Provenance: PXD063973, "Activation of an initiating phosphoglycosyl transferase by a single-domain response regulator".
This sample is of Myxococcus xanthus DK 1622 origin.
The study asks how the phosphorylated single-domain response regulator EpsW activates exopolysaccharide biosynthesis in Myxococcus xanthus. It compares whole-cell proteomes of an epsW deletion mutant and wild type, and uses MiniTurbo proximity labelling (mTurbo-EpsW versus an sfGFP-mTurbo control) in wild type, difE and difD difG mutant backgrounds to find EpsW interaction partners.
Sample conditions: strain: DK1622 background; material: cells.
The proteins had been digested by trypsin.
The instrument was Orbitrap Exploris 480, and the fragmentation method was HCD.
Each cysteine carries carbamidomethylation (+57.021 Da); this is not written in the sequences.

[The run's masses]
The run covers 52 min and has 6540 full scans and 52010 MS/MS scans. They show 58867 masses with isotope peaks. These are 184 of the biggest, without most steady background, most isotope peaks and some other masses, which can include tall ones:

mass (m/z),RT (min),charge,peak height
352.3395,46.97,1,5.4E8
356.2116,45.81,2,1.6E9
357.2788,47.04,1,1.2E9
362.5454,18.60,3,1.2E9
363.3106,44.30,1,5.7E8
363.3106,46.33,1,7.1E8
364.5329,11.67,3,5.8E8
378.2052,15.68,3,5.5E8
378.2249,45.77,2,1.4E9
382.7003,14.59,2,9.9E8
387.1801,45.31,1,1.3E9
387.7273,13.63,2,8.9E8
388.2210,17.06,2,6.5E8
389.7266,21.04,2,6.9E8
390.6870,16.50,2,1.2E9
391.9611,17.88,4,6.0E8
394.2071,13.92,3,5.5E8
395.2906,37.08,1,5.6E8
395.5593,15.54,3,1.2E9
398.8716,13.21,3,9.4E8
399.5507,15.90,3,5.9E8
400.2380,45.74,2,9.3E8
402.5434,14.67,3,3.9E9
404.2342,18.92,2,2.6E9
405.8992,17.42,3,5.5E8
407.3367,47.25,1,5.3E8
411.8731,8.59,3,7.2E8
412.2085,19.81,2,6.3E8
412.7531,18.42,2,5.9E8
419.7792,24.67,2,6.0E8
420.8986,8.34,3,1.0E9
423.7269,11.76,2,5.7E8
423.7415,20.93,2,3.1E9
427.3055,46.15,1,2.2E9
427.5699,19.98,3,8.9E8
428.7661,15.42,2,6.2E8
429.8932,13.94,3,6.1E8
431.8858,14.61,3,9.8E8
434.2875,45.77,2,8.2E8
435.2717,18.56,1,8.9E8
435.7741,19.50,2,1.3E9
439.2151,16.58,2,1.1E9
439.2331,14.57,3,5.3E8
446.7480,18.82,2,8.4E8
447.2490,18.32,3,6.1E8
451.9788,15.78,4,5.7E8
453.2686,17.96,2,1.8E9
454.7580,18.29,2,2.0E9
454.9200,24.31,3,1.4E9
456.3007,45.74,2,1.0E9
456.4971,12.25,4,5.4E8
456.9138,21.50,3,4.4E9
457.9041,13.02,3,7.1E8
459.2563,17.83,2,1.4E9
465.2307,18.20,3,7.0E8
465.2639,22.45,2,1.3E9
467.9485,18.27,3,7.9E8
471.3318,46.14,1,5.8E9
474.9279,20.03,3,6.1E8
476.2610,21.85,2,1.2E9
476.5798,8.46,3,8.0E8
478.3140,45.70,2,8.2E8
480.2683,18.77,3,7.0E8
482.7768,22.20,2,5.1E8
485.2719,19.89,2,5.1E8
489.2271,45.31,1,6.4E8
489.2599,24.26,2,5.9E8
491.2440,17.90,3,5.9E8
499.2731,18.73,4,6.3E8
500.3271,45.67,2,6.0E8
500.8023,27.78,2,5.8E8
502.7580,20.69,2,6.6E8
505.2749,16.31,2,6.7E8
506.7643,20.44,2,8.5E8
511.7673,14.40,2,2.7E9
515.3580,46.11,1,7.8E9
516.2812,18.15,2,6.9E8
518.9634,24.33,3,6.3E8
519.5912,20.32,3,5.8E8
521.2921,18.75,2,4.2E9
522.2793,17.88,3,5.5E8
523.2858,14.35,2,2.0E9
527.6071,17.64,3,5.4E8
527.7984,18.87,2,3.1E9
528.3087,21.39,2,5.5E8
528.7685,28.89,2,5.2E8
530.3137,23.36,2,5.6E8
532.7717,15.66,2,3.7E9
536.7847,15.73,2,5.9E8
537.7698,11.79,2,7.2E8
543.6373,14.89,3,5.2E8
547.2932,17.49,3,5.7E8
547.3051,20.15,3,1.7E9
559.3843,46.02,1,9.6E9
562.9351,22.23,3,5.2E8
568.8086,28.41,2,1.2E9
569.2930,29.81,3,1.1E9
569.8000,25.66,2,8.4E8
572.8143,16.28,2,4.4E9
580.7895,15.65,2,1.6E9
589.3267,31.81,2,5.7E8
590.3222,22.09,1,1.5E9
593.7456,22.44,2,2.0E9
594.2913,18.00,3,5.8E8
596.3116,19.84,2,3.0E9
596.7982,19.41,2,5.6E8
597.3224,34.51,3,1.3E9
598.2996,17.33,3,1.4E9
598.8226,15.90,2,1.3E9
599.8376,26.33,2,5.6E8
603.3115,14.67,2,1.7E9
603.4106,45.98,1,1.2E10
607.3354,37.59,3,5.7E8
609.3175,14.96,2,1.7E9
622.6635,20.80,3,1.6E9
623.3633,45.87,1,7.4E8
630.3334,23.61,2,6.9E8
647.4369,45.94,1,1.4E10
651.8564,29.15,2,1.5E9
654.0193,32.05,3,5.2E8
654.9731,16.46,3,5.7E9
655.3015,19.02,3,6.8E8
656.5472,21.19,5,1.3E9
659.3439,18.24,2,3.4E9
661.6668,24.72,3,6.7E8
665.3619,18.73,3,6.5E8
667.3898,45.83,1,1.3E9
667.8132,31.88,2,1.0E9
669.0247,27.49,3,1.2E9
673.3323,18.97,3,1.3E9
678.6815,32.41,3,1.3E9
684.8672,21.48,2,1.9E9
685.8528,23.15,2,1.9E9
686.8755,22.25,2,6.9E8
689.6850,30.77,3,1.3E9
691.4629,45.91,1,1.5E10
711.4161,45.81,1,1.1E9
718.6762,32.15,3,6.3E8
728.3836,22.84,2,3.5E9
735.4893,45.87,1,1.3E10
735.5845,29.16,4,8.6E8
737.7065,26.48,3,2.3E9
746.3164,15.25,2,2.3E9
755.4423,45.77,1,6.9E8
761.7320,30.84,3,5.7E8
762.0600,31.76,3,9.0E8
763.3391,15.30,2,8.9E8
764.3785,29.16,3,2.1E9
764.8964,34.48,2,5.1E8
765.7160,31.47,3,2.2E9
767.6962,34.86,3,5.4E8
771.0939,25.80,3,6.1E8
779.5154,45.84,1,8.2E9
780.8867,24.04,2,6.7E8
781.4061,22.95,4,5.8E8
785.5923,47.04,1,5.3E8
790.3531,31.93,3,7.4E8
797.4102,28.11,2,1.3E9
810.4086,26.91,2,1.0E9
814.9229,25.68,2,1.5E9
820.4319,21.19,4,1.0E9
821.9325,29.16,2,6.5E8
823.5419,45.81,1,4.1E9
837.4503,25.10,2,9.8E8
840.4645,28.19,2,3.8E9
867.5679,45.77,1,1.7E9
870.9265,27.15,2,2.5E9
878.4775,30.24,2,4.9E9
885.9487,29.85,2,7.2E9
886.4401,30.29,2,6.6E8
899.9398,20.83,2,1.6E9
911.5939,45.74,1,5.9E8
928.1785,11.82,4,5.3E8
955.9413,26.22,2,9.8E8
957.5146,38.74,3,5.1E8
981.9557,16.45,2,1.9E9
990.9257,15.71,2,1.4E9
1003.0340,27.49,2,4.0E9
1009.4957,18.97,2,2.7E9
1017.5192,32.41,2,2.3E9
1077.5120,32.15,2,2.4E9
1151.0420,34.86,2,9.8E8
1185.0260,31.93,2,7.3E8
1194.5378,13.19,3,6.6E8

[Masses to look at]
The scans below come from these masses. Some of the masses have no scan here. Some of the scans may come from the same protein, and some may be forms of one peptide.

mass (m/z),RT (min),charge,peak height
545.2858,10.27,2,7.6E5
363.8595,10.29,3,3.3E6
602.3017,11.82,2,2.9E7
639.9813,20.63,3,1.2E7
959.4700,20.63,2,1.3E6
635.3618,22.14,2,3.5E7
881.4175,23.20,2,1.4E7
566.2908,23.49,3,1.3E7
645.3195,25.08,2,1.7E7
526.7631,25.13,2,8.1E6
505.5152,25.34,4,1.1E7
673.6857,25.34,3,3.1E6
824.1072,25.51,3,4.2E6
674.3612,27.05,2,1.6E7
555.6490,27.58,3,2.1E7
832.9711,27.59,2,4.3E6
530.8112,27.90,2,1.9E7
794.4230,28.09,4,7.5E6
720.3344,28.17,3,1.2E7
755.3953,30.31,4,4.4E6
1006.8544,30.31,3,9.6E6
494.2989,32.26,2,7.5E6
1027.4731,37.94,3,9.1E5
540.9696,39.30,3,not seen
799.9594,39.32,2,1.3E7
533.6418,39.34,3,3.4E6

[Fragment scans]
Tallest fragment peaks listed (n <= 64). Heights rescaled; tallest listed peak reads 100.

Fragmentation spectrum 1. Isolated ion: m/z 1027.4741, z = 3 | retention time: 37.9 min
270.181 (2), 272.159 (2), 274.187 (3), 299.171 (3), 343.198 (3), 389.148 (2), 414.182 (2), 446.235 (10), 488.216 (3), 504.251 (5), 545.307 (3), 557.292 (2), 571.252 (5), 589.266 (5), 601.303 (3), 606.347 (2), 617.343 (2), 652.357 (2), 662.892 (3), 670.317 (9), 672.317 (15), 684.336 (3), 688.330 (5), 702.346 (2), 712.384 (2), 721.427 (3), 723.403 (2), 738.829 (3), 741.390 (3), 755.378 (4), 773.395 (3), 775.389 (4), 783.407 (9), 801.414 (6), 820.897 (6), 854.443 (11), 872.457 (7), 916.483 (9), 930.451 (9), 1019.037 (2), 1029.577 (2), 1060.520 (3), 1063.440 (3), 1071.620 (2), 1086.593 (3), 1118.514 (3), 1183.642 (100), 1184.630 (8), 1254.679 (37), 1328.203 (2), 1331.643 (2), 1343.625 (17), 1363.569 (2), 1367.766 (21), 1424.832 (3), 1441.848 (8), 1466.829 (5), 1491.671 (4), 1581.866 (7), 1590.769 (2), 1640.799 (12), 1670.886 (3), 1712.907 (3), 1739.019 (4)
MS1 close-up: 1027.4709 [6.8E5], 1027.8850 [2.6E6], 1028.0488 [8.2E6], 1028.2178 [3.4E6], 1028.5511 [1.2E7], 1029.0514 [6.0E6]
Peak assignments:
446.235,y4
545.307,y5
775.389,y7
1060.520,y10
1063.440,b11
1331.643,y13
1363.569,b13
1491.671,y14
Assignment: FPGGGNDPASYWNLLCN(+0.98)GVDAVTEVPSSR
P(correct): 70%
Other possibilities: none of these 30%

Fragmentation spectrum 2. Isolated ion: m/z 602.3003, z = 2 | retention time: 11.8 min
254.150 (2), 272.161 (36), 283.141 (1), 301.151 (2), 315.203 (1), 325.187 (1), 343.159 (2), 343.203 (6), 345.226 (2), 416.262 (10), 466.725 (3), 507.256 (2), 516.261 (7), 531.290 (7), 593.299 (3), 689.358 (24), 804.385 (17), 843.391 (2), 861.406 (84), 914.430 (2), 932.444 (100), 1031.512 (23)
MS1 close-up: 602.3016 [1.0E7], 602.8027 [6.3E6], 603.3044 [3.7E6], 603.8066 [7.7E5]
Peak assignments:
254.150,b3-H2O
272.161,b3
325.187,b4-H2O
343.159,internal-VAGD
345.226,y3
416.262,y4
466.725,y10(2+)
507.256,y11-H2O(2+)
516.261,y11(2+)
531.290,y5
593.299,prec-H2O(2+)
689.358,y7
804.385,y8
843.391,y9-H2O
861.406,y9
914.430,y10-H2O
932.444,y10
1031.512,y11
Assignment: TAVAGDSADAVAR
P(correct): 99%
Other possibilities: none found

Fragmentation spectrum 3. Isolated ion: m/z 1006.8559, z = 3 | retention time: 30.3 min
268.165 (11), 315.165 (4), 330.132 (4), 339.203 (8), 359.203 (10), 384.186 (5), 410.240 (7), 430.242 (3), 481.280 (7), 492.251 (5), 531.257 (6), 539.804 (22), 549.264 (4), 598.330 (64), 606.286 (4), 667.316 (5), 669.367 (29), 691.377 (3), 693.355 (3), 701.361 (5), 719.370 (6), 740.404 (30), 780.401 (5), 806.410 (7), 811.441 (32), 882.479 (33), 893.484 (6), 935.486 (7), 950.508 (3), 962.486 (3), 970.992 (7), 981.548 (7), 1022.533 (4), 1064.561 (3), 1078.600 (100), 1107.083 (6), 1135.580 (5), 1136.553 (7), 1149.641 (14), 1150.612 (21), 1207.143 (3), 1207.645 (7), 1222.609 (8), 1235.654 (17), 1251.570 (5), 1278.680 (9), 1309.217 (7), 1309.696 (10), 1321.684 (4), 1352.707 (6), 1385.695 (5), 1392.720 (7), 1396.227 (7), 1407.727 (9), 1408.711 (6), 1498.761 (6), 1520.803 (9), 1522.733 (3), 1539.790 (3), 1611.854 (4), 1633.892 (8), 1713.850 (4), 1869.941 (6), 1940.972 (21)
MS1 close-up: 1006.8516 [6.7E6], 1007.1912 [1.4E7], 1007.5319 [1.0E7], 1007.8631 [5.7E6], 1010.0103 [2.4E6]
Peak assignments:
268.165,internal-APV
315.165,b4
330.132,internal-EEA
339.203,internal-APVA
359.203,y3
384.186,b5-H2O
410.240,internal-PVAAA
430.242,y4
481.280,internal-PVAAAA
531.257,b6-H2O
539.804,y12(2+)
549.264,b6
598.330,y6
606.286,b7
669.367,y7
691.377,a8
693.355,b15(2+)
701.361,b8-H2O
719.370,b8
740.404,y8
806.410,b9
811.441,y9
882.479,y10
935.486,b19(2+)
962.486,b20-NH3(2+)
970.992,b20(2+)
981.548,y11
1078.600,y12
1107.083,y23(2+)
1149.641,y13
1150.612,y24(2+)
1207.143,y25(2+)
1207.645,y25(2+) 13C
1235.654,y26(2+)
1278.680,y14
1321.684,b29-H2O(2+)
1352.707,y28(2+)
1385.695,b15
1396.227,y29(2+)
1407.727,y15
1498.761,b16
1520.803,y16
1611.854,b17
1633.892,y17
1869.941,b19
1940.972,b20
Assignment: GAVSSFGISGTNAHVILEEAPVAAAAPAAPSR
P(correct): 99%
Other possibilities: none found

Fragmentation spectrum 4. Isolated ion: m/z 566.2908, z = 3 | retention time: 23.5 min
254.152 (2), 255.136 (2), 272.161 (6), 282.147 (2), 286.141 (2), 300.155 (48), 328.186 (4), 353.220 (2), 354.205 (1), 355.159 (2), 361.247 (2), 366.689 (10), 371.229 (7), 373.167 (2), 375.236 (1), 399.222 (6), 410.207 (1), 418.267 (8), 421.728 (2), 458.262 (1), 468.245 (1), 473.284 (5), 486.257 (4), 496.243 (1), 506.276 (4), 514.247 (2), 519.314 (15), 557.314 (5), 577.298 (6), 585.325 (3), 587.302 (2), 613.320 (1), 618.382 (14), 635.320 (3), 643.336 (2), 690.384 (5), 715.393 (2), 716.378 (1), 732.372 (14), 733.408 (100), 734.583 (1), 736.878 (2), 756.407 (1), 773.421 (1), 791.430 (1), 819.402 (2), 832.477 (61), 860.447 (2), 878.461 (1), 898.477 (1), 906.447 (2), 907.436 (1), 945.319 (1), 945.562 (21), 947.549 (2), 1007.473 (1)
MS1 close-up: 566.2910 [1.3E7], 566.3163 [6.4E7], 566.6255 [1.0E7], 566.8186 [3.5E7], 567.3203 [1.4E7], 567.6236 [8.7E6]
Peak assignments:
366.689,y6(2+)
375.236,y3
410.207,y7(2+)
506.276,y4
577.298,b5
635.320,y5
690.384,b6
732.372,y6
773.421,b7-H2O
791.430,b7
819.402,y7
860.447,b8-H2O
878.461,b8
1007.473,y9
Assignment: KYADVLTSSPEMSLR
P(correct): 90%
Other possibilities: none found
Likely interfering peptide: GELVDVTGITK, 2+, precursor 566.32. Ions: b3 300.155, y3 361.247, b4 399.222, y4 418.267, b5 514.247, y5 519.314, b6 613.320, y6 618.382, y7 733.408, y8 832.477, y9 945.562

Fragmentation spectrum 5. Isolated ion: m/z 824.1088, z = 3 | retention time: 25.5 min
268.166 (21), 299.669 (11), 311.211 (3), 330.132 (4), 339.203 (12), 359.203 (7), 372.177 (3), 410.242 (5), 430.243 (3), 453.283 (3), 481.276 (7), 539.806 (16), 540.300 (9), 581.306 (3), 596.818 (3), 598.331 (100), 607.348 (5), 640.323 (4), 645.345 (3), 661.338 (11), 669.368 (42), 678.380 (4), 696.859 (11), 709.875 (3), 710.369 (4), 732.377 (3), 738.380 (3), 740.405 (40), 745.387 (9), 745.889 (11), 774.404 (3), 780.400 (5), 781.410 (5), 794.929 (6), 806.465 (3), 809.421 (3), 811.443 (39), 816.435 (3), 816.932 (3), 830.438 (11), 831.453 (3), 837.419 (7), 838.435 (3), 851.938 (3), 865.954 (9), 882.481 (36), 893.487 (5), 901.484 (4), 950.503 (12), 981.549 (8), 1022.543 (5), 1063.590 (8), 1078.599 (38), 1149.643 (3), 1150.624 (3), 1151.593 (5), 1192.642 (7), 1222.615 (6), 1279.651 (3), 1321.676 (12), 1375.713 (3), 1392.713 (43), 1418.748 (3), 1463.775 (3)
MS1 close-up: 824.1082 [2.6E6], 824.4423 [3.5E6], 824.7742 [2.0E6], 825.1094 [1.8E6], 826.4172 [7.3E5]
Compared with scan 3, the neutral mass is about 548.24 Da lighter. Recurring here: that scan's y7, y8, y9, y10, y11, y12, y12(2+) and y13. Shifted by that mass, divided by the ion's charge: that scan's b16 to 950.503 (b10 here), b17 to 1063.590 (b11 here), b19 to 1321.676 (b13 here), b20 to 1392.713 (b14 here), b20(2+) to 696.859 (b14(2+) here).
Peak assignments:
268.166,internal-APV
299.669,y6(2+)
330.132,internal-EEA
339.203,internal-APVA
359.203,y3
372.177,internal-LEE
410.242,internal-PVAAA
430.243,y4
481.276,internal-PVAAAA
539.806,y12(2+)
581.306,y6-NH3
596.818,b12(2+)
598.331,y6
661.338,b13(2+)
669.368,y7
696.859,b14(2+)
740.405,y8
745.387,b15(2+)
745.889,b15(2+) 13C
794.929,b16(2+)
811.443,y9
830.438,b17(2+)
837.419,b9
865.954,b18(2+)
882.481,y10
901.484,b19(2+)
950.503,b10
981.549,y11
1063.590,b11
1078.599,y12
1149.643,y13
1192.642,b12
1321.676,b13
1392.713,b14
Assignment: GISGTNAHVILEEAPVAAAAPAAPSR
P(correct): 99%
Other possibilities: none found

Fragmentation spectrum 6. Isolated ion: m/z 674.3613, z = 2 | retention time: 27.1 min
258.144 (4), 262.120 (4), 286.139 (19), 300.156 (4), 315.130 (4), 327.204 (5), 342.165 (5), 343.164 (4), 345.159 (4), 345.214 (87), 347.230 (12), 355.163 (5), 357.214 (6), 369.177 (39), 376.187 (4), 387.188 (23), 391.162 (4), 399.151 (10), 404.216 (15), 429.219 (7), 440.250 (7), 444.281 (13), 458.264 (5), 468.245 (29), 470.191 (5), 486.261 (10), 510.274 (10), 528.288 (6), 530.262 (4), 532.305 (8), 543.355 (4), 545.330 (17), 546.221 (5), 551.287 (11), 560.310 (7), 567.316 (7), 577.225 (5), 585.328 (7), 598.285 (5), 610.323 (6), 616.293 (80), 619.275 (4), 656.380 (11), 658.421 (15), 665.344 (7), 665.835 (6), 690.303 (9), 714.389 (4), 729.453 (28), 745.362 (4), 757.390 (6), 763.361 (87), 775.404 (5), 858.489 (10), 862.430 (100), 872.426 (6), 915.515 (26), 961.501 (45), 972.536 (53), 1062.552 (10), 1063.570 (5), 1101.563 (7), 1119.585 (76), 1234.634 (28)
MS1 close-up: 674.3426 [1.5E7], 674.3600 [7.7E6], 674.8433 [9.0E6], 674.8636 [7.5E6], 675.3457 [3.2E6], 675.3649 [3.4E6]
Peak assignments:
262.120,internal-FGG
315.130,internal-GGEA
327.204,y3-H2O
345.214,y3
376.187,b3
391.162,internal-FGGE
444.281,y4
458.264,y9(2+)
545.330,y5
560.310,y11(2+)
619.275,b6
658.421,y6
690.303,b7
729.453,y7
858.489,y8
915.515,y9
972.536,y10
1234.634,y12
Assignment: IDFGGEALTVPTK
P(correct): 99%
Other possibilities: none found
Likely interfering peptide: DIGTVVFPDADAK, 2+, precursor 674.34. Ions: b3 286.139, b4 387.188, y4 404.216, b6 585.328, y6 616.293, y7 763.361, y8 862.430, y9 961.501, y10 1062.552

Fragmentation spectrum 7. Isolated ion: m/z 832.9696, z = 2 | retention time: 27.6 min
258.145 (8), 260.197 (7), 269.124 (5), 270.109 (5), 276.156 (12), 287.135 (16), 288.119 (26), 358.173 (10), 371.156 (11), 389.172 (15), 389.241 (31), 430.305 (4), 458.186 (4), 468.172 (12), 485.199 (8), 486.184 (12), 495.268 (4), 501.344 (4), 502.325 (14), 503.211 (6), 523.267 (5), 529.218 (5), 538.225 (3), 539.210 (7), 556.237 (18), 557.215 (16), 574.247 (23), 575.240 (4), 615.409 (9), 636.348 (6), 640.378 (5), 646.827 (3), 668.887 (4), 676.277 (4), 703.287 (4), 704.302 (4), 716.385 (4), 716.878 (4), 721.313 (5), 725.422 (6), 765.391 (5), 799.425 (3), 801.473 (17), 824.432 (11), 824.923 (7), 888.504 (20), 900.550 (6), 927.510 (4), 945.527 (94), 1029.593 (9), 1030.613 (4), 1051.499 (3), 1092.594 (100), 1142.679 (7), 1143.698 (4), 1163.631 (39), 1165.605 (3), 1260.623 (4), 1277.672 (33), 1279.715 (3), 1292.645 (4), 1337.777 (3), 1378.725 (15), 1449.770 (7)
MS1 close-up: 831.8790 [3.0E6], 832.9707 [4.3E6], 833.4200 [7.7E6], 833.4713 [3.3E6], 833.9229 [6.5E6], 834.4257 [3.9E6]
Peak assignments:
260.197,y2
430.305,y4
495.268,a5
501.344,y5
523.267,b5
636.348,b6
640.378,y13(2+)
646.827,b14(2+)
668.887,y14(2+)
725.422,y15(2+)
765.391,b7
900.550,y10
1029.593,y11
1051.499,b11
1142.679,y12
1279.715,y13
1292.645,b14
Assignment: TNIGHLESAAGIAGIIK
P(correct): 90%
Other possibilities: none found
Likely interfering peptide: SEATNAFGSGELILEK, 2+, precursor 833.42. Ions: y2 276.156, b3 288.119, y3 389.241, y4 502.325, b5 503.211, b6 574.247, y5 615.409, b7 721.313, y7 801.473, y8 888.504, y9 945.527, y10 1092.594, y11 1163.631, y12 1277.672, y13 1378.725

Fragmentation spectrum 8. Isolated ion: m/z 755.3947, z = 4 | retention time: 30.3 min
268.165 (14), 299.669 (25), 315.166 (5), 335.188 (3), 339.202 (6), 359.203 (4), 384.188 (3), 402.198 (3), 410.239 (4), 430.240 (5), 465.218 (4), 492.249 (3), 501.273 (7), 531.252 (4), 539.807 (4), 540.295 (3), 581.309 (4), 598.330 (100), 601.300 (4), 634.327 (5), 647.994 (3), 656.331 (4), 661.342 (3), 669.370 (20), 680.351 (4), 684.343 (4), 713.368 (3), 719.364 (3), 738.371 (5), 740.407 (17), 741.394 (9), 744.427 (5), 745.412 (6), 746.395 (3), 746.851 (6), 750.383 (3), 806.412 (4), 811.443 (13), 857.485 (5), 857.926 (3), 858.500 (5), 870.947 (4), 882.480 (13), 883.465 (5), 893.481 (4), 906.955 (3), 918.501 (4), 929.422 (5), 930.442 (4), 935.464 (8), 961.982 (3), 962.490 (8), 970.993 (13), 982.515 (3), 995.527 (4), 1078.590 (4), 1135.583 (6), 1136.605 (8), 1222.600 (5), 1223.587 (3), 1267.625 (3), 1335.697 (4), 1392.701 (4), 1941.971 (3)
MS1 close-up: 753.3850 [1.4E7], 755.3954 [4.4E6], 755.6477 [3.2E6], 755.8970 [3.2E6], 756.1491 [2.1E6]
The same neutral mass as scan 3, in a different charge state and at about the same time. The peaks in common include that scan's y4, y6, y7, y8, y9, y10, y12 and y12(2+).
Peak assignments:
268.165,internal-APV
299.669,y6(2+)
315.166,b4
335.188,y7(2+)
339.202,internal-APVA
359.203,y3
384.188,b5-H2O
402.198,b5
410.239,internal-PVAAA
430.240,y4
501.273,y5
531.252,b6-H2O
539.807,y12(2+)
581.309,y6-NH3
598.330,y6
669.370,y7
684.343,b15-H2O(2+)
719.364,b8
740.407,y8
806.412,b9
811.443,y9
870.947,b18(2+)
882.480,y10
935.464,b19(2+)
961.982,b20-H2O(2+)
962.490,b20-NH3(2+)
970.993,b20(2+)
1078.590,y12
Assignment: GAVSSFGISGTNAHVILEEAPVAAAAPAAPSR
P(correct): 90%
Other possibilities: none found

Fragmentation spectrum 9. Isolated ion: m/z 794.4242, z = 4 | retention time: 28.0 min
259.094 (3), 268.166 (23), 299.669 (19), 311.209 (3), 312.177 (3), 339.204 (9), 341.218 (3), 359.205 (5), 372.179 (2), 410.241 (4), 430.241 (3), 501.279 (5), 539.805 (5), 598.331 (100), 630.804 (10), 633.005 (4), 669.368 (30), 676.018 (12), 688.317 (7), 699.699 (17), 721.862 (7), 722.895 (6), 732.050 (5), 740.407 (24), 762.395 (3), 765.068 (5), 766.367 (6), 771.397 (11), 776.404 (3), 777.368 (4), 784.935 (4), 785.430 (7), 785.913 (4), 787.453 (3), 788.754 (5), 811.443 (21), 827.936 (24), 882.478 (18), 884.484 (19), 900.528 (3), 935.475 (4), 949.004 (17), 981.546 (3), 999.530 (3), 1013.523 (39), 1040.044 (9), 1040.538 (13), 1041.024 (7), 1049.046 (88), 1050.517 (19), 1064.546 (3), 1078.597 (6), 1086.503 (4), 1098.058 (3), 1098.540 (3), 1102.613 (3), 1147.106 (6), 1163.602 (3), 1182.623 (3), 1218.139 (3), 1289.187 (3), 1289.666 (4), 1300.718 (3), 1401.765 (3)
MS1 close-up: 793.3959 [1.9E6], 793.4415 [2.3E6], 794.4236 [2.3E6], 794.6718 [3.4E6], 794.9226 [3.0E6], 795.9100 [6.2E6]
Compared with scan 8, the neutral mass is about 156.12 Da heavier. The peaks in common include scan 8's y6, y6(2+), y7, y8, y9, y10, y12 and y12(2+). Moved by the same mass, divided by the ion's charge: scan 8's b18(2+) to 949.004 (b19(2+) here), b19(2+) to 1013.523 (b20(2+) here), b20(2+) to 1049.046 (b21(2+) here).
Peak assignments:
259.094,internal-EE
268.166,internal-APV
299.669,y6(2+)
339.204,internal-APVA
359.205,y3
372.179,internal-LEE
410.241,internal-PVAAA
430.241,y4
501.279,y5
539.805,y12(2+)
598.331,y6
633.005,b19(3+)
669.368,y7
676.018,b20(3+)
699.699,b21(3+)
721.862,b15(2+)
732.050,b22(3+)
740.407,y8
762.395,b8
765.068,b23(3+)
771.397,b16(2+)
788.754,b24(3+)
811.443,y9
827.936,b17(2+)
882.478,y10
884.484,b18(2+)
949.004,b19(2+)
981.546,y11
1013.523,b20(2+)
1040.044,b21-H2O(2+)
1040.538,b21-NH3(2+)
1049.046,b21(2+)
1078.597,y12
1147.106,b23(2+)
1182.623,b24(2+)
1218.139,b25(2+)
1289.187,b27(2+)
Assignment: RGAVSSFGISGTNAHVILEEAPVAAAAPAAPSR
P(correct): 99%
Other possibilities: none found

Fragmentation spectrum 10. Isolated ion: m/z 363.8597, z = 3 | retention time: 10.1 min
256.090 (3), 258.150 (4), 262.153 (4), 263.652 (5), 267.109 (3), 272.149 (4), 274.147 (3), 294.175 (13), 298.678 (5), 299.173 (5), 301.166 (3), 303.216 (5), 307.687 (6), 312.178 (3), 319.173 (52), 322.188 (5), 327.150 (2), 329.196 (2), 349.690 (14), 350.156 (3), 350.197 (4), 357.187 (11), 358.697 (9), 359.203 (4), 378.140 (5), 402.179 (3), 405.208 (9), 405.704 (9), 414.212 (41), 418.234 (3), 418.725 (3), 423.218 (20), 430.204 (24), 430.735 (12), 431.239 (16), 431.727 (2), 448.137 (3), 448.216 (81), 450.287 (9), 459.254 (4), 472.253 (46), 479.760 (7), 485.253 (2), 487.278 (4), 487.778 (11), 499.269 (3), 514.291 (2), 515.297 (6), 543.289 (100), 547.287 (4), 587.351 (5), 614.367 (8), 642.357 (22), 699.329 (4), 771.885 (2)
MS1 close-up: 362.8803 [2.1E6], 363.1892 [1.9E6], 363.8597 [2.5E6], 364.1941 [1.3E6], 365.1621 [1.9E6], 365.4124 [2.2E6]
Peak assignments:
262.153,y2
272.149,b5(2+)
274.147,y5(2+)
301.166,y3-H2O
319.173,y3
405.704,b8-H2O(2+)
430.204,y4-H2O
448.216,y4
472.253,b4
515.297,a5
543.289,b5
547.287,y5
614.367,a6
642.357,b6
Assignment: SRLDAVEGSR
P(correct): 99%
Other possibilities: none found

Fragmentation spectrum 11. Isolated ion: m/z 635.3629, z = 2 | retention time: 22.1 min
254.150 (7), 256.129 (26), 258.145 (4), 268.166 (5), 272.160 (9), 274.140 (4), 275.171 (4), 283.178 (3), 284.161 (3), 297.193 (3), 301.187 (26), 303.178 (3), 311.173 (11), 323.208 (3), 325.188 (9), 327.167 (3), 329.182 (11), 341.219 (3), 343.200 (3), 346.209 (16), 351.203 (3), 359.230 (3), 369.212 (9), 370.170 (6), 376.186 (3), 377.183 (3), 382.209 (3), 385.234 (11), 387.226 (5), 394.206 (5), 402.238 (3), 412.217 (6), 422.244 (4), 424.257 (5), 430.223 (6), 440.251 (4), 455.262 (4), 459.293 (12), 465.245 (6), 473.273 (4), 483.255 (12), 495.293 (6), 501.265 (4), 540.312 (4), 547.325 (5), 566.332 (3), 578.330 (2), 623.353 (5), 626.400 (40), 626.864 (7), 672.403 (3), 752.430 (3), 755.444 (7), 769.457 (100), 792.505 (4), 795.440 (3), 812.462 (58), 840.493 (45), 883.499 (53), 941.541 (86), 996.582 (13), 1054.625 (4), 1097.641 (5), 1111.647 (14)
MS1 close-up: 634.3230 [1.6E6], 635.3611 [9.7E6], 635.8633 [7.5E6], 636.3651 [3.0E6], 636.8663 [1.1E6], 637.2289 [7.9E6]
Peak assignments:
254.150,internal-GLT-H2O
258.145,y2-NH3
272.160,internal-GLT
275.171,y2
301.187,a4
311.173,b4-H2O
329.182,b4
343.200,internal-AGLT
346.209,y3
382.209,internal-APNV
385.234,y7(2+)
412.217,b5-H2O
424.257,internal-PNVL
459.293,y4
473.273,a6
483.255,b6-H2O
495.293,internal-PNVLA
501.265,b6
547.325,y11-H2O(2+)
623.353,internal-PNVLAQ
672.403,y6
752.430,y7-NH3
769.457,y7
840.493,y8
941.541,y9
1054.625,y10
1111.647,y11
Assignment: SAGLTAPNVLAQK
P(correct): 99%
Other possibilities: none found

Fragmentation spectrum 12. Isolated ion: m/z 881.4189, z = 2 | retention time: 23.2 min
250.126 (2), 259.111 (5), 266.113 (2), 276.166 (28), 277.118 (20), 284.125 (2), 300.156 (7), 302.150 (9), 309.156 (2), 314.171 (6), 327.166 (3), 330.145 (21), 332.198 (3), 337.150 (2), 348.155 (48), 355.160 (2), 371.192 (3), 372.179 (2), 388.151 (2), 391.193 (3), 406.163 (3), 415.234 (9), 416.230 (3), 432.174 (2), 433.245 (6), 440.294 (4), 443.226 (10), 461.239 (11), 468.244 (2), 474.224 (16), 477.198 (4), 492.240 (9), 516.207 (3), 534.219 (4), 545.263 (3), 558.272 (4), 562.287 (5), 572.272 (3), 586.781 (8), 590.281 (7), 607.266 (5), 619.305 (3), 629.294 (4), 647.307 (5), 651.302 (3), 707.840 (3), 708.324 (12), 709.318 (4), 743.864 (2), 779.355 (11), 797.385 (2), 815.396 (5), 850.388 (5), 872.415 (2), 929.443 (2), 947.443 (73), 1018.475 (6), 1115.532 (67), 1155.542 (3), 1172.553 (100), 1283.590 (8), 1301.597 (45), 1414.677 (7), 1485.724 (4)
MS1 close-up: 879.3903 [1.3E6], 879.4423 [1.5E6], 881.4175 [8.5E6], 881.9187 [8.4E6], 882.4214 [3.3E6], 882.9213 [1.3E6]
Peak assignments:
259.111,b2-H2O
266.113,internal-EGP-H2O
276.166,y2
277.118,b2
284.125,internal-EGP
300.156,internal-LEG
314.171,internal-ALE
330.145,b3-H2O
332.198,internal-FAL
348.155,b3
355.160,internal-EGPA
371.192,internal-ALEG
391.193,y3
433.245,a4
443.226,b4-H2O
461.239,b4
474.224,y9(2+)
492.240,y4
558.272,y11(2+)
562.287,a5
572.272,b5-H2O
586.781,y12(2+)
590.281,b5
607.266,y5
619.305,a6
629.294,b6-H2O
647.307,b6
651.302,y13(2+)
707.840,y14(2+)
779.355,y7
797.385,b8-H2O
815.396,b8
850.388,y8
872.415,prec-H2O(2+)
947.443,y9
1018.475,y10
1115.532,y11
1172.553,y12
1283.590,y13-H2O
1301.597,y13
1414.677,y14
1485.724,y15
Assignment: EFALEGPAPAATDTDTR
P(correct): 99%
Other possibilities: none found

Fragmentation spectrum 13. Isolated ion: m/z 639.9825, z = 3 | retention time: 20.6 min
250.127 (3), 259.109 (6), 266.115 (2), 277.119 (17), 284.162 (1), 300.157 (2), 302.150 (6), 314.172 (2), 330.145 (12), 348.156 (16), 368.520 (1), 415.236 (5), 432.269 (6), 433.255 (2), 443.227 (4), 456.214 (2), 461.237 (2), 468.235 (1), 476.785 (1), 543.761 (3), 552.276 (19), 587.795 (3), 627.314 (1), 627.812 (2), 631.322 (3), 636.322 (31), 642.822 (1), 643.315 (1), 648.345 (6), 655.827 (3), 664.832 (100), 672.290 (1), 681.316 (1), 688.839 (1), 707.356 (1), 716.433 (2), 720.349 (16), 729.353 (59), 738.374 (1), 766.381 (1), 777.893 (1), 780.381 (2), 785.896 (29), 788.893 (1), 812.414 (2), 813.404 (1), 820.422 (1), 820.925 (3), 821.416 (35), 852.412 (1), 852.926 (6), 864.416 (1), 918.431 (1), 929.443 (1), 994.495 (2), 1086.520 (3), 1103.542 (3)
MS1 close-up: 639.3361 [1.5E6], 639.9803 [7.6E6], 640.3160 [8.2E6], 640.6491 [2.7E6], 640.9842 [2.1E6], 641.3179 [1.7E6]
Against scan 12, this peptide measures about 156.10 Da heavier. Shared peaks include that scan's b2, b3 and b4. Shifted by that mass, divided by the ion's charge: scan 12's y2 to 432.269 (y3 here), y4 to 648.345 (y5 here), y9 to 1103.542 (y10 here), y9(2+) to 552.276 (y10(2+) here), y11(2+) to 636.322 (y12(2+) here).
Peak assignments:
259.109,b2-H2O
277.119,b2
300.157,internal-LEG
314.172,internal-ALE
330.145,b3-H2O
348.156,b3
432.269,y3
443.227,b4-H2O
461.237,b4
468.235,y8(2+)
543.761,y10-NH3(2+)
552.276,y10(2+)
587.795,y11(2+)
627.314,y12-H2O(2+)
627.812,y12-NH3(2+)
631.322,y5-NH3
636.322,y12(2+)
648.345,y5
655.827,y13-H2O(2+)
664.832,y13(2+)
720.349,y14-H2O(2+)
729.353,y14(2+)
785.896,y15(2+)
812.414,y16-H2O(2+)
821.416,y16(2+)
864.416,y7
918.431,y8-NH3
1086.520,y10-NH3
1103.542,y10
Assignment: EFALEGPAPAATDTDTRR
P(correct): 99%
Other possibilities: none found

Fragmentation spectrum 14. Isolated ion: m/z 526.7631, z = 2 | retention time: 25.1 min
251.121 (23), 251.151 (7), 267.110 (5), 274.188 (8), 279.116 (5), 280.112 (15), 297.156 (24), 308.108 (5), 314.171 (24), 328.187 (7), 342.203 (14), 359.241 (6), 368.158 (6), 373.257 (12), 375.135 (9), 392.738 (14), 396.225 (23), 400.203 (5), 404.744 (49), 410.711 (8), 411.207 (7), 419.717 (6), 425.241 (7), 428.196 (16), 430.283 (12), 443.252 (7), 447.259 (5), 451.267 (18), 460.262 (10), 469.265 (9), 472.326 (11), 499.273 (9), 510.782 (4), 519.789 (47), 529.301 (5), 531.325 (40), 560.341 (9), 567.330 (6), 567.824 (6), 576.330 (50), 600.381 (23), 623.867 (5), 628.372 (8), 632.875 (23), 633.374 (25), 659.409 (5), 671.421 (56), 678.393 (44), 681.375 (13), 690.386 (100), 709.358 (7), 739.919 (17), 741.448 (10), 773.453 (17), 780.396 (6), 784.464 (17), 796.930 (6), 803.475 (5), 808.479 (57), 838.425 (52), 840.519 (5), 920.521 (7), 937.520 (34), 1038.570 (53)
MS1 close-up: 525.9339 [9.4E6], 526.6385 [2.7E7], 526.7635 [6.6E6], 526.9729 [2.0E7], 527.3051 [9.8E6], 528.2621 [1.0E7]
Peak assignments:
359.241,y3
375.135,b3
410.711,y7-H2O(2+)
411.207,y7-NH3(2+)
419.717,y7(2+)
430.283,y4
531.325,y5
678.393,y6
838.425,y7
Assignment: DVCFTAALR
P(correct): 99%
Other possibilities: none found
Likely interfering peptide: VVDLLTEHAQVVVR, 3+, precursor 526.64. Ions: y2 274.188, b3 314.171, y3 373.257, y4 472.326, y5 600.381, y6 671.421, y7 808.479, y8 937.520, y9 1038.570

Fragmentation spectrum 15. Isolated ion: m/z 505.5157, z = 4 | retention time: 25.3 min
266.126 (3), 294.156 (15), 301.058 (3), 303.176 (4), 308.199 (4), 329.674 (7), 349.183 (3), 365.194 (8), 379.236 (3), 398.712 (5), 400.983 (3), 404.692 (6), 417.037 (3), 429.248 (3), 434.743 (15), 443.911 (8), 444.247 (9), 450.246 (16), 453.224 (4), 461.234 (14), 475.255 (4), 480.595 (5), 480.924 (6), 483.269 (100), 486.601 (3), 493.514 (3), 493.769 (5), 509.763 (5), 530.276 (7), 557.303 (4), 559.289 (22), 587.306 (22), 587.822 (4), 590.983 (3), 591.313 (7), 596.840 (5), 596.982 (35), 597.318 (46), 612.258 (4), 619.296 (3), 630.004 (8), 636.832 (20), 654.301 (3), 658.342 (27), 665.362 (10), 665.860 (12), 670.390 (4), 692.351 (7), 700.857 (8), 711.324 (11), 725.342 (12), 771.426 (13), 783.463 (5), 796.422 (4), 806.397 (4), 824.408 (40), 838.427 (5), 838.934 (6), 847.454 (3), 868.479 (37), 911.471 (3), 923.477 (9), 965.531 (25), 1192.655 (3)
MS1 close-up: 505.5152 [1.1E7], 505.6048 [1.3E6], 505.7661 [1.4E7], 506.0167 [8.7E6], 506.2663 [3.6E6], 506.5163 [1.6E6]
Peak assignments:
266.126,internal-QH
294.156,y4(2+)
303.176,y2
308.199,internal-PPL
329.674,y5(2+)
365.194,internal-HGAV
379.236,internal-PPLA
434.743,y7(2+)
443.911,y12(3+)
444.247,y12(3+) 13C
450.246,y3
483.269,y8(2+)
486.601,y13(3+)
530.276,y14(3+)
559.289,y15(3+)
587.306,y4
596.982,y16(3+)
597.318,y16(3+) 13C
630.004,y17(3+)
658.342,y5
665.362,y12(2+)
665.860,y12(2+) 13C
771.426,y6
838.427,y15(2+)
838.934,y15(2+) 13C
868.479,y7
965.531,y8
1192.655,y11
Assignment: MVLSMQHGAVPPLAHFQR
P(correct): 99%
Other possibilities: none found

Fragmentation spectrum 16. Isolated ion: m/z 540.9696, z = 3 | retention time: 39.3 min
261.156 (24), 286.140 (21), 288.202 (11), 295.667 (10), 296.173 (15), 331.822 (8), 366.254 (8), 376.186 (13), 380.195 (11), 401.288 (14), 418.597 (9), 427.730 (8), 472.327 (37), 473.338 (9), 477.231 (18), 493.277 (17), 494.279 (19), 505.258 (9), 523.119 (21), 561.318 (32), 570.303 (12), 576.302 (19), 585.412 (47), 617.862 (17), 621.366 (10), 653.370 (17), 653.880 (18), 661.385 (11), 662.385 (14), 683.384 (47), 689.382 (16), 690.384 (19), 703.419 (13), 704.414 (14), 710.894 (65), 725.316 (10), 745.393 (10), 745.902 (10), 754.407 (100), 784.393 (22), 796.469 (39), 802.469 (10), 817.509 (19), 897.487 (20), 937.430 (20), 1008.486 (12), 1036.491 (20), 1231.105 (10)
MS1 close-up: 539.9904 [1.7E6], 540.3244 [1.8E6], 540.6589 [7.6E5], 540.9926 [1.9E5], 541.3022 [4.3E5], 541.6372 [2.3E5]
Peak assignments:
288.202,y2
401.288,y3
472.327,y4
561.318,y11(2+)
585.412,y5
617.862,y12(2+)
653.370,y13(2+)
710.894,y14(2+)
745.393,y15-H2O(2+)
745.902,y15-NH3(2+)
754.407,y15(2+)
937.430,b10
1036.491,b11
Assignment: LSDALAAGDTVLALIR and a sodium ion in place of a proton (+21.982 Da), position not fixed by the fragments
P(correct): 90%
Other possibilities: none found

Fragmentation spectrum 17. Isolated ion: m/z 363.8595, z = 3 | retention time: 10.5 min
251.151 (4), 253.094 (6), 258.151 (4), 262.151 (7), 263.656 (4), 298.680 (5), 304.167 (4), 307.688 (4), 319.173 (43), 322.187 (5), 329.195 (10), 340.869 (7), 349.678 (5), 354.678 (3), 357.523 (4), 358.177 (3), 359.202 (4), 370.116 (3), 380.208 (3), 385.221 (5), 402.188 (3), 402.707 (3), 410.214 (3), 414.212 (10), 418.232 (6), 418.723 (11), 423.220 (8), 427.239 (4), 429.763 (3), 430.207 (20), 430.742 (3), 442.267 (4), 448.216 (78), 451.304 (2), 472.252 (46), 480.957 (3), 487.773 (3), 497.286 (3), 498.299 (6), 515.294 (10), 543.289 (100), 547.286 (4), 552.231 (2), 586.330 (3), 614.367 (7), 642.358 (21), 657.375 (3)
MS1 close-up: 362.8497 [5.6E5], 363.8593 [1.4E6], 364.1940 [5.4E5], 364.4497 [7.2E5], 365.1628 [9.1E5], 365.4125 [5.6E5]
Same precursor as scan 10 and at about the same time. The peaks in common include scan 10's b4, b5, b6, y2, y3, y4 and y5.
Peak assignments:
262.151,y2
319.173,y3
385.221,internal-RLD
430.207,y4-H2O
448.216,y4
472.252,b4
515.294,a5
543.289,b5
547.286,y5
614.367,a6
642.358,b6
Assignment: SRLDAVEGSR
P(correct): 99%
Other possibilities: none found

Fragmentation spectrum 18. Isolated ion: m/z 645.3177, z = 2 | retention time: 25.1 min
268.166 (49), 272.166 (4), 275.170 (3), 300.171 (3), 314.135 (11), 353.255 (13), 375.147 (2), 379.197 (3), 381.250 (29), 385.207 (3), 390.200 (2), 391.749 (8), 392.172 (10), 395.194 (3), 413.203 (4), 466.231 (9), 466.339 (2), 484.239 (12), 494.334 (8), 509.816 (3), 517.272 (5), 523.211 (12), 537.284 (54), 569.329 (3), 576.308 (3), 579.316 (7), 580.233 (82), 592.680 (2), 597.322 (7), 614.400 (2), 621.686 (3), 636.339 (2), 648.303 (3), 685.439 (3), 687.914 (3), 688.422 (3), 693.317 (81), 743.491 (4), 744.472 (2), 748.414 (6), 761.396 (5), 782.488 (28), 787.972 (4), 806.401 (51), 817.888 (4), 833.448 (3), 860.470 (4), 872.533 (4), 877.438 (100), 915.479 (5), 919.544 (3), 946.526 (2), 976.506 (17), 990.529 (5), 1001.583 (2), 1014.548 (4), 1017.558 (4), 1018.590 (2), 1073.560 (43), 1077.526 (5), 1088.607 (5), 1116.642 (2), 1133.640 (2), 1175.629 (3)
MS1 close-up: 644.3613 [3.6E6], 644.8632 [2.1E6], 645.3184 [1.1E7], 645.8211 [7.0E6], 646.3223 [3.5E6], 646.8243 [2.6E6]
Peak assignments:
268.166,internal-PVA
314.135,b3
375.147,y3-NH3
381.250,internal-PVAI
385.207,a4
392.172,y3
395.194,b4-H2O
413.203,b4
466.231,b5-H2O
484.239,b5
494.334,internal-PVAII
523.211,y4
537.284,y10(2+)
569.329,a6
579.316,b6-H2O
580.233,y5
597.322,b6
693.317,y6
806.401,y7
877.438,y8
976.506,y9
1073.560,y10
Assignment: SEPVAIIGMGCR
P(correct): 99%
Other possibilities: none found
Likely interfering peptide: ASAESIKLDVHPANLIVR, 3+, precursor 645.04. Ions: y5 614.400, y6 685.439, y7 782.488, b9 915.479, y8 919.544, b10 1014.548, y10 1133.640

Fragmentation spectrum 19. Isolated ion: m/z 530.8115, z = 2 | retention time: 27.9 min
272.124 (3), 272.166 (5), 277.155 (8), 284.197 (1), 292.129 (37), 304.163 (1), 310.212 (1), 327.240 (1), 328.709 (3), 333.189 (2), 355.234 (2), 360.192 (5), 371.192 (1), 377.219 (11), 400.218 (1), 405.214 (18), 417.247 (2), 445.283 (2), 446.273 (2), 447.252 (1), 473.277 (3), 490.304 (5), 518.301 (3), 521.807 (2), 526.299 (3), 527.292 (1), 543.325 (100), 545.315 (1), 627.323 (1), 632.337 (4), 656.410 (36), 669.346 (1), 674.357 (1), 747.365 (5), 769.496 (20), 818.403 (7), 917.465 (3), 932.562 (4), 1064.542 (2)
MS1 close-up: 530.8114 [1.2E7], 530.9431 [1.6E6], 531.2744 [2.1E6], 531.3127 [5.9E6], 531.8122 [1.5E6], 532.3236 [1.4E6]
Peak assignments:
272.166,y5(2+)
277.155,internal-YL
292.129,b3
328.709,y6(2+)
333.189,y3
377.219,a4
405.214,b4
446.273,y4
490.304,a5
518.301,b5
521.807,prec-H2O(2+)
526.299,y5-NH3
543.325,y5
656.410,y6
769.496,y7
932.562,y8
Assignment: GAYLLPLSAR
P(correct): 99%
Other possibilities: none found

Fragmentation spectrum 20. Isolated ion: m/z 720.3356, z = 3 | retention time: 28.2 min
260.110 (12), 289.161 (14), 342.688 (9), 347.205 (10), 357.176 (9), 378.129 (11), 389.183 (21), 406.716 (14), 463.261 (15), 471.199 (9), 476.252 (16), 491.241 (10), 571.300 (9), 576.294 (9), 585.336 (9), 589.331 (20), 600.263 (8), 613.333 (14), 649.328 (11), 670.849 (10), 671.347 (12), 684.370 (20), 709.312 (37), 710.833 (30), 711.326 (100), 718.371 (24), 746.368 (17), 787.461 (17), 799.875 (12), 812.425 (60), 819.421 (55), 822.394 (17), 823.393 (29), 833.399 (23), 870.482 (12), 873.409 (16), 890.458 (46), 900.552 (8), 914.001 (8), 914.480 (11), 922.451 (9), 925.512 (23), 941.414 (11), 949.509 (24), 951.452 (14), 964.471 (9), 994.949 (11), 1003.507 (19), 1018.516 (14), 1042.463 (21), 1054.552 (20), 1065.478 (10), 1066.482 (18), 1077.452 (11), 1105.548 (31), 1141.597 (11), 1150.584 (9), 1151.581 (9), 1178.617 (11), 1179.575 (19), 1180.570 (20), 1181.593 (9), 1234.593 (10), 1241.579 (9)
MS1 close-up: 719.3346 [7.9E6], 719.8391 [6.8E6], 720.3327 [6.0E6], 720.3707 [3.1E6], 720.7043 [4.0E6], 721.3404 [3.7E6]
Peak assignments:
649.328,y5
746.368,y6
799.875,y14(2+)
833.399,y7
873.409,y15(2+)
994.949,y17(2+)
1003.507,y9
1150.584,y10
1151.581,y10 13C
Assignment: AVDQFDADFFGISPHEAHR
P(correct): 90%
Other possibilities: none found

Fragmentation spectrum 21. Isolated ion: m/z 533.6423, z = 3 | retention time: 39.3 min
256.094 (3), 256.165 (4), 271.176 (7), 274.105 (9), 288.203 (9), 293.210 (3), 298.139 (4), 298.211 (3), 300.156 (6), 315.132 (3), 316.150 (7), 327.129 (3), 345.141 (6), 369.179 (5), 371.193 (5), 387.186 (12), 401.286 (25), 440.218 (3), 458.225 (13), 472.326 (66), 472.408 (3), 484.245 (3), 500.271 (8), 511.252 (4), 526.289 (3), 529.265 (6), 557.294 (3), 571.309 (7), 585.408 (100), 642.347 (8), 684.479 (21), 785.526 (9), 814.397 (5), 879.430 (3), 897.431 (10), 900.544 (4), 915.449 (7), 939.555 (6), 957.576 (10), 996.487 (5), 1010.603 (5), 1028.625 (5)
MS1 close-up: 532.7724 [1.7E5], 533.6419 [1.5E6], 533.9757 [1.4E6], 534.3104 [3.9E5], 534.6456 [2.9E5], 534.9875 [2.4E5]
Against scan 16, the neutral mass is about 21.98 Da lighter. Shared peaks include scan 16's y2, y3, y4 and y5. Shifted by that mass: that scan's b10 to 915.449.
Peak assignments:
256.094,internal-SDA-H2O
256.165,internal-ALA
271.176,y2-NH3
274.105,internal-SDA
288.203,y2
293.210,y5(2+)
298.139,b3-H2O
298.211,internal-LAL
300.156,internal-DAL
315.132,internal-AAGD
316.150,b3
345.141,internal-AGDT
369.179,b4-H2O
371.193,internal-DALA
387.186,b4
401.286,y3
472.326,y4
500.271,b5
571.309,b6
585.408,y5
642.347,b7
684.479,y6
785.526,y7
814.397,b9
897.431,b10-H2O
900.544,y8
915.449,b10
939.555,y9-H2O
957.576,y9
996.487,b11-H2O
1010.603,y10-H2O
1028.625,y10
Assignment: LSDALAAGDTVLALIR
P(correct): 99%
Other possibilities: none found

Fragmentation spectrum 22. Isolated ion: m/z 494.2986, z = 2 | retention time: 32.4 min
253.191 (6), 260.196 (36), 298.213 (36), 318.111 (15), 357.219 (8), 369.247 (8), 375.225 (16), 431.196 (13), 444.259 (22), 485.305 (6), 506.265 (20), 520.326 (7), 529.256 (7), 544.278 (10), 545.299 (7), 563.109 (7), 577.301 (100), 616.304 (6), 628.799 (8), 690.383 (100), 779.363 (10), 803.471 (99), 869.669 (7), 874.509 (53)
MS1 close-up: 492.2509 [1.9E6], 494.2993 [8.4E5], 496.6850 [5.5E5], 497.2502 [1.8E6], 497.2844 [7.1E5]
Peak assignments:
260.196,y2
298.213,b3
318.111,internal-AMD
357.219,y3-H2O
369.247,internal-ALLA
375.225,y3
431.196,internal-LAMD
506.265,y4
577.301,y5
690.383,y6
803.471,y7
874.509,y8
Assignment: LALLAMDLK
P(correct): 99%
Other possibilities: none found

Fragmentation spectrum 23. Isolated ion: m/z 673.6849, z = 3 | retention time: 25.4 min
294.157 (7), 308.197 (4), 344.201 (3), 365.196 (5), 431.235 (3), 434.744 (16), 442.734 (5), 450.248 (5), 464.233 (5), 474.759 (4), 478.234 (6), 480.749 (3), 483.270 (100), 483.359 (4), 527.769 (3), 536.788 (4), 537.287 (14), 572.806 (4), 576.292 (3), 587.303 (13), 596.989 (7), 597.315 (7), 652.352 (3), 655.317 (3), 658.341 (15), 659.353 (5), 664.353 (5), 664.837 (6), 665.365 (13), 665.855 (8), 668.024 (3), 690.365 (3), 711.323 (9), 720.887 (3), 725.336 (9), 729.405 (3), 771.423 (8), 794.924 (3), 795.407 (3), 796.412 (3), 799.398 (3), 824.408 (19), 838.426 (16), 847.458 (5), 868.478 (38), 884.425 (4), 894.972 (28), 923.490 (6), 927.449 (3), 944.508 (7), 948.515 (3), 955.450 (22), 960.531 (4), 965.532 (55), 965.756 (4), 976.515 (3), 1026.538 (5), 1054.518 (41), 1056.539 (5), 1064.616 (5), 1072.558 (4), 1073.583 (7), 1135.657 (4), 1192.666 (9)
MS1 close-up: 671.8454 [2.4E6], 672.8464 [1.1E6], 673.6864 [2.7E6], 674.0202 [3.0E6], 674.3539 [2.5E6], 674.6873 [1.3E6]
The same neutral mass as scan 15, at another charge and at about the same time. The peaks in common include scan 15's y6, y7, y7(2+), y8, y8(2+), y11, y12(2+) and y15(2+).
Peak assignments:
294.157,y4(2+)
308.197,internal-PPL
344.201,b3
365.196,internal-HGAV
431.235,b4
434.744,y7(2+)
450.248,y3
474.759,y8-NH3(2+)
478.234,b9(2+)
483.270,y8(2+)
527.769,b10(2+)
576.292,b11(2+)
587.303,y4
658.341,y5
665.365,y12(2+)
720.887,y13-NH3(2+)
729.405,y13(2+)
771.423,y6
794.924,y14(2+)
838.426,y15(2+)
868.478,y7
884.425,b8
894.972,y16(2+)
944.508,y17(2+)
948.515,y8-NH3
955.450,b9
965.532,y8
1054.518,b10
1064.616,y9
1135.657,y10
1192.666,y11
Assignment: MVLSMQHGAVPPLAHFQR
P(correct): 99%
Other possibilities: none found

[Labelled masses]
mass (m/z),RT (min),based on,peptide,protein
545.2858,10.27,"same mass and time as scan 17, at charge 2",SRLDAVEGSR,Polyketide synthase type I (Q1D3S6)
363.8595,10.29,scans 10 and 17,SRLDAVEGSR,Polyketide synthase type I (Q1D3S6)
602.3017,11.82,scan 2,TAVAGDSADAVAR,Polyketide synthase type I (Q1D3S6)
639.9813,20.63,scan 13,EFALEGPAPAATDTDTRR,Polyketide synthase type I (Q1D3S6)
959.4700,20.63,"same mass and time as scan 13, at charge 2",EFALEGPAPAATDTDTRR,Polyketide synthase type I (Q1D3S6)
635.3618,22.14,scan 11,SAGLTAPNVLAQK,Polyketide synthase type I (Q1D3S6)
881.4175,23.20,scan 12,EFALEGPAPAATDTDTR,Polyketide synthase type I (Q1D3S6)
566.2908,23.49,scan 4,KYADVLTSSPEMSLR,Polyketide synthase type I (Q1D3S6)
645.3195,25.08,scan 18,SEPVAIIGMGCR,Polyketide synthase type I (Q1D3S6)
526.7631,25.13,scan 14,DVCFTAALR,Polyketide synthase type I (Q1D3S6)
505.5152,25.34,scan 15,MVLSMQHGAVPPLAHFQR,Polyketide synthase type I (Q1D3S6)
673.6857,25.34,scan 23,MVLSMQHGAVPPLAHFQR,Polyketide synthase type I (Q1D3S6)
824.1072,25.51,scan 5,GISGTNAHVILEEAPVAAAAPAAPSR,Polyketide synthase type I (Q1D3S6)
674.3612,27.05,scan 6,IDFGGEALTVPTK,Polyketide synthase type I (Q1D3S6)
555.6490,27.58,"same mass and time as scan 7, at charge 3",TNIGHLESAAGIAGIIK,Polyketide synthase type I (Q1D3S6)
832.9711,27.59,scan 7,TNIGHLESAAGIAGIIK,Polyketide synthase type I (Q1D3S6)
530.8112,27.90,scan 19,GAYLLPLSAR,Polyketide synthase type I (Q1D3S6)
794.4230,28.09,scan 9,RGAVSSFGISGTNAHVILEEAPVAAAAPAAPSR,Polyketide synthase type I (Q1D3S6)
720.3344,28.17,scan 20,AVDQFDADFFGISPHEAHR,Polyketide synthase type I (Q1D3S6)
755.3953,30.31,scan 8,GAVSSFGISGTNAHVILEEAPVAAAAPAAPSR,Polyketide synthase type I (Q1D3S6)
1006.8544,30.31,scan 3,GAVSSFGISGTNAHVILEEAPVAAAAPAAPSR,Polyketide synthase type I (Q1D3S6)
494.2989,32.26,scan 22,LALLAMDLK,Polyketide synthase type I (Q1D3S6)
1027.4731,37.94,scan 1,FPGGGNDPASYWNLLCN(+0.98)GVDAVTEVPSSR (uncertain),"Polyketide synthase type I (Q1D3S6), if the peptide is right"
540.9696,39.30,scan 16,LSDALAAGDTVLALIR + a sodium ion in place of a proton (+21.982 Da) (site open),Polyketide synthase type I (Q1D3S6)
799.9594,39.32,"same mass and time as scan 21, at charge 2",LSDALAAGDTVLALIR,Polyketide synthase type I (Q1D3S6)
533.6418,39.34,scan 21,LSDALAAGDTVLALIR,Polyketide synthase type I (Q1D3S6)

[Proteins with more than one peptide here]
- Scans 2, 3, 4, 5, 6, 7, 8, 9, 10, 11, 12, 13, 14, 15, 16, 17, 18, 19, 20, 21, 22 and 23: 18 peptides of Polyketide synthase type I (MXAN_4529, Q1D3S6). These scans cover residues 16-46, 102-120, 282-297, 307-319, 378-412, 417-429, 442-484, 495-518, 526-538 and 542-559 of its 1862 residues. Scan 1 may belong here too.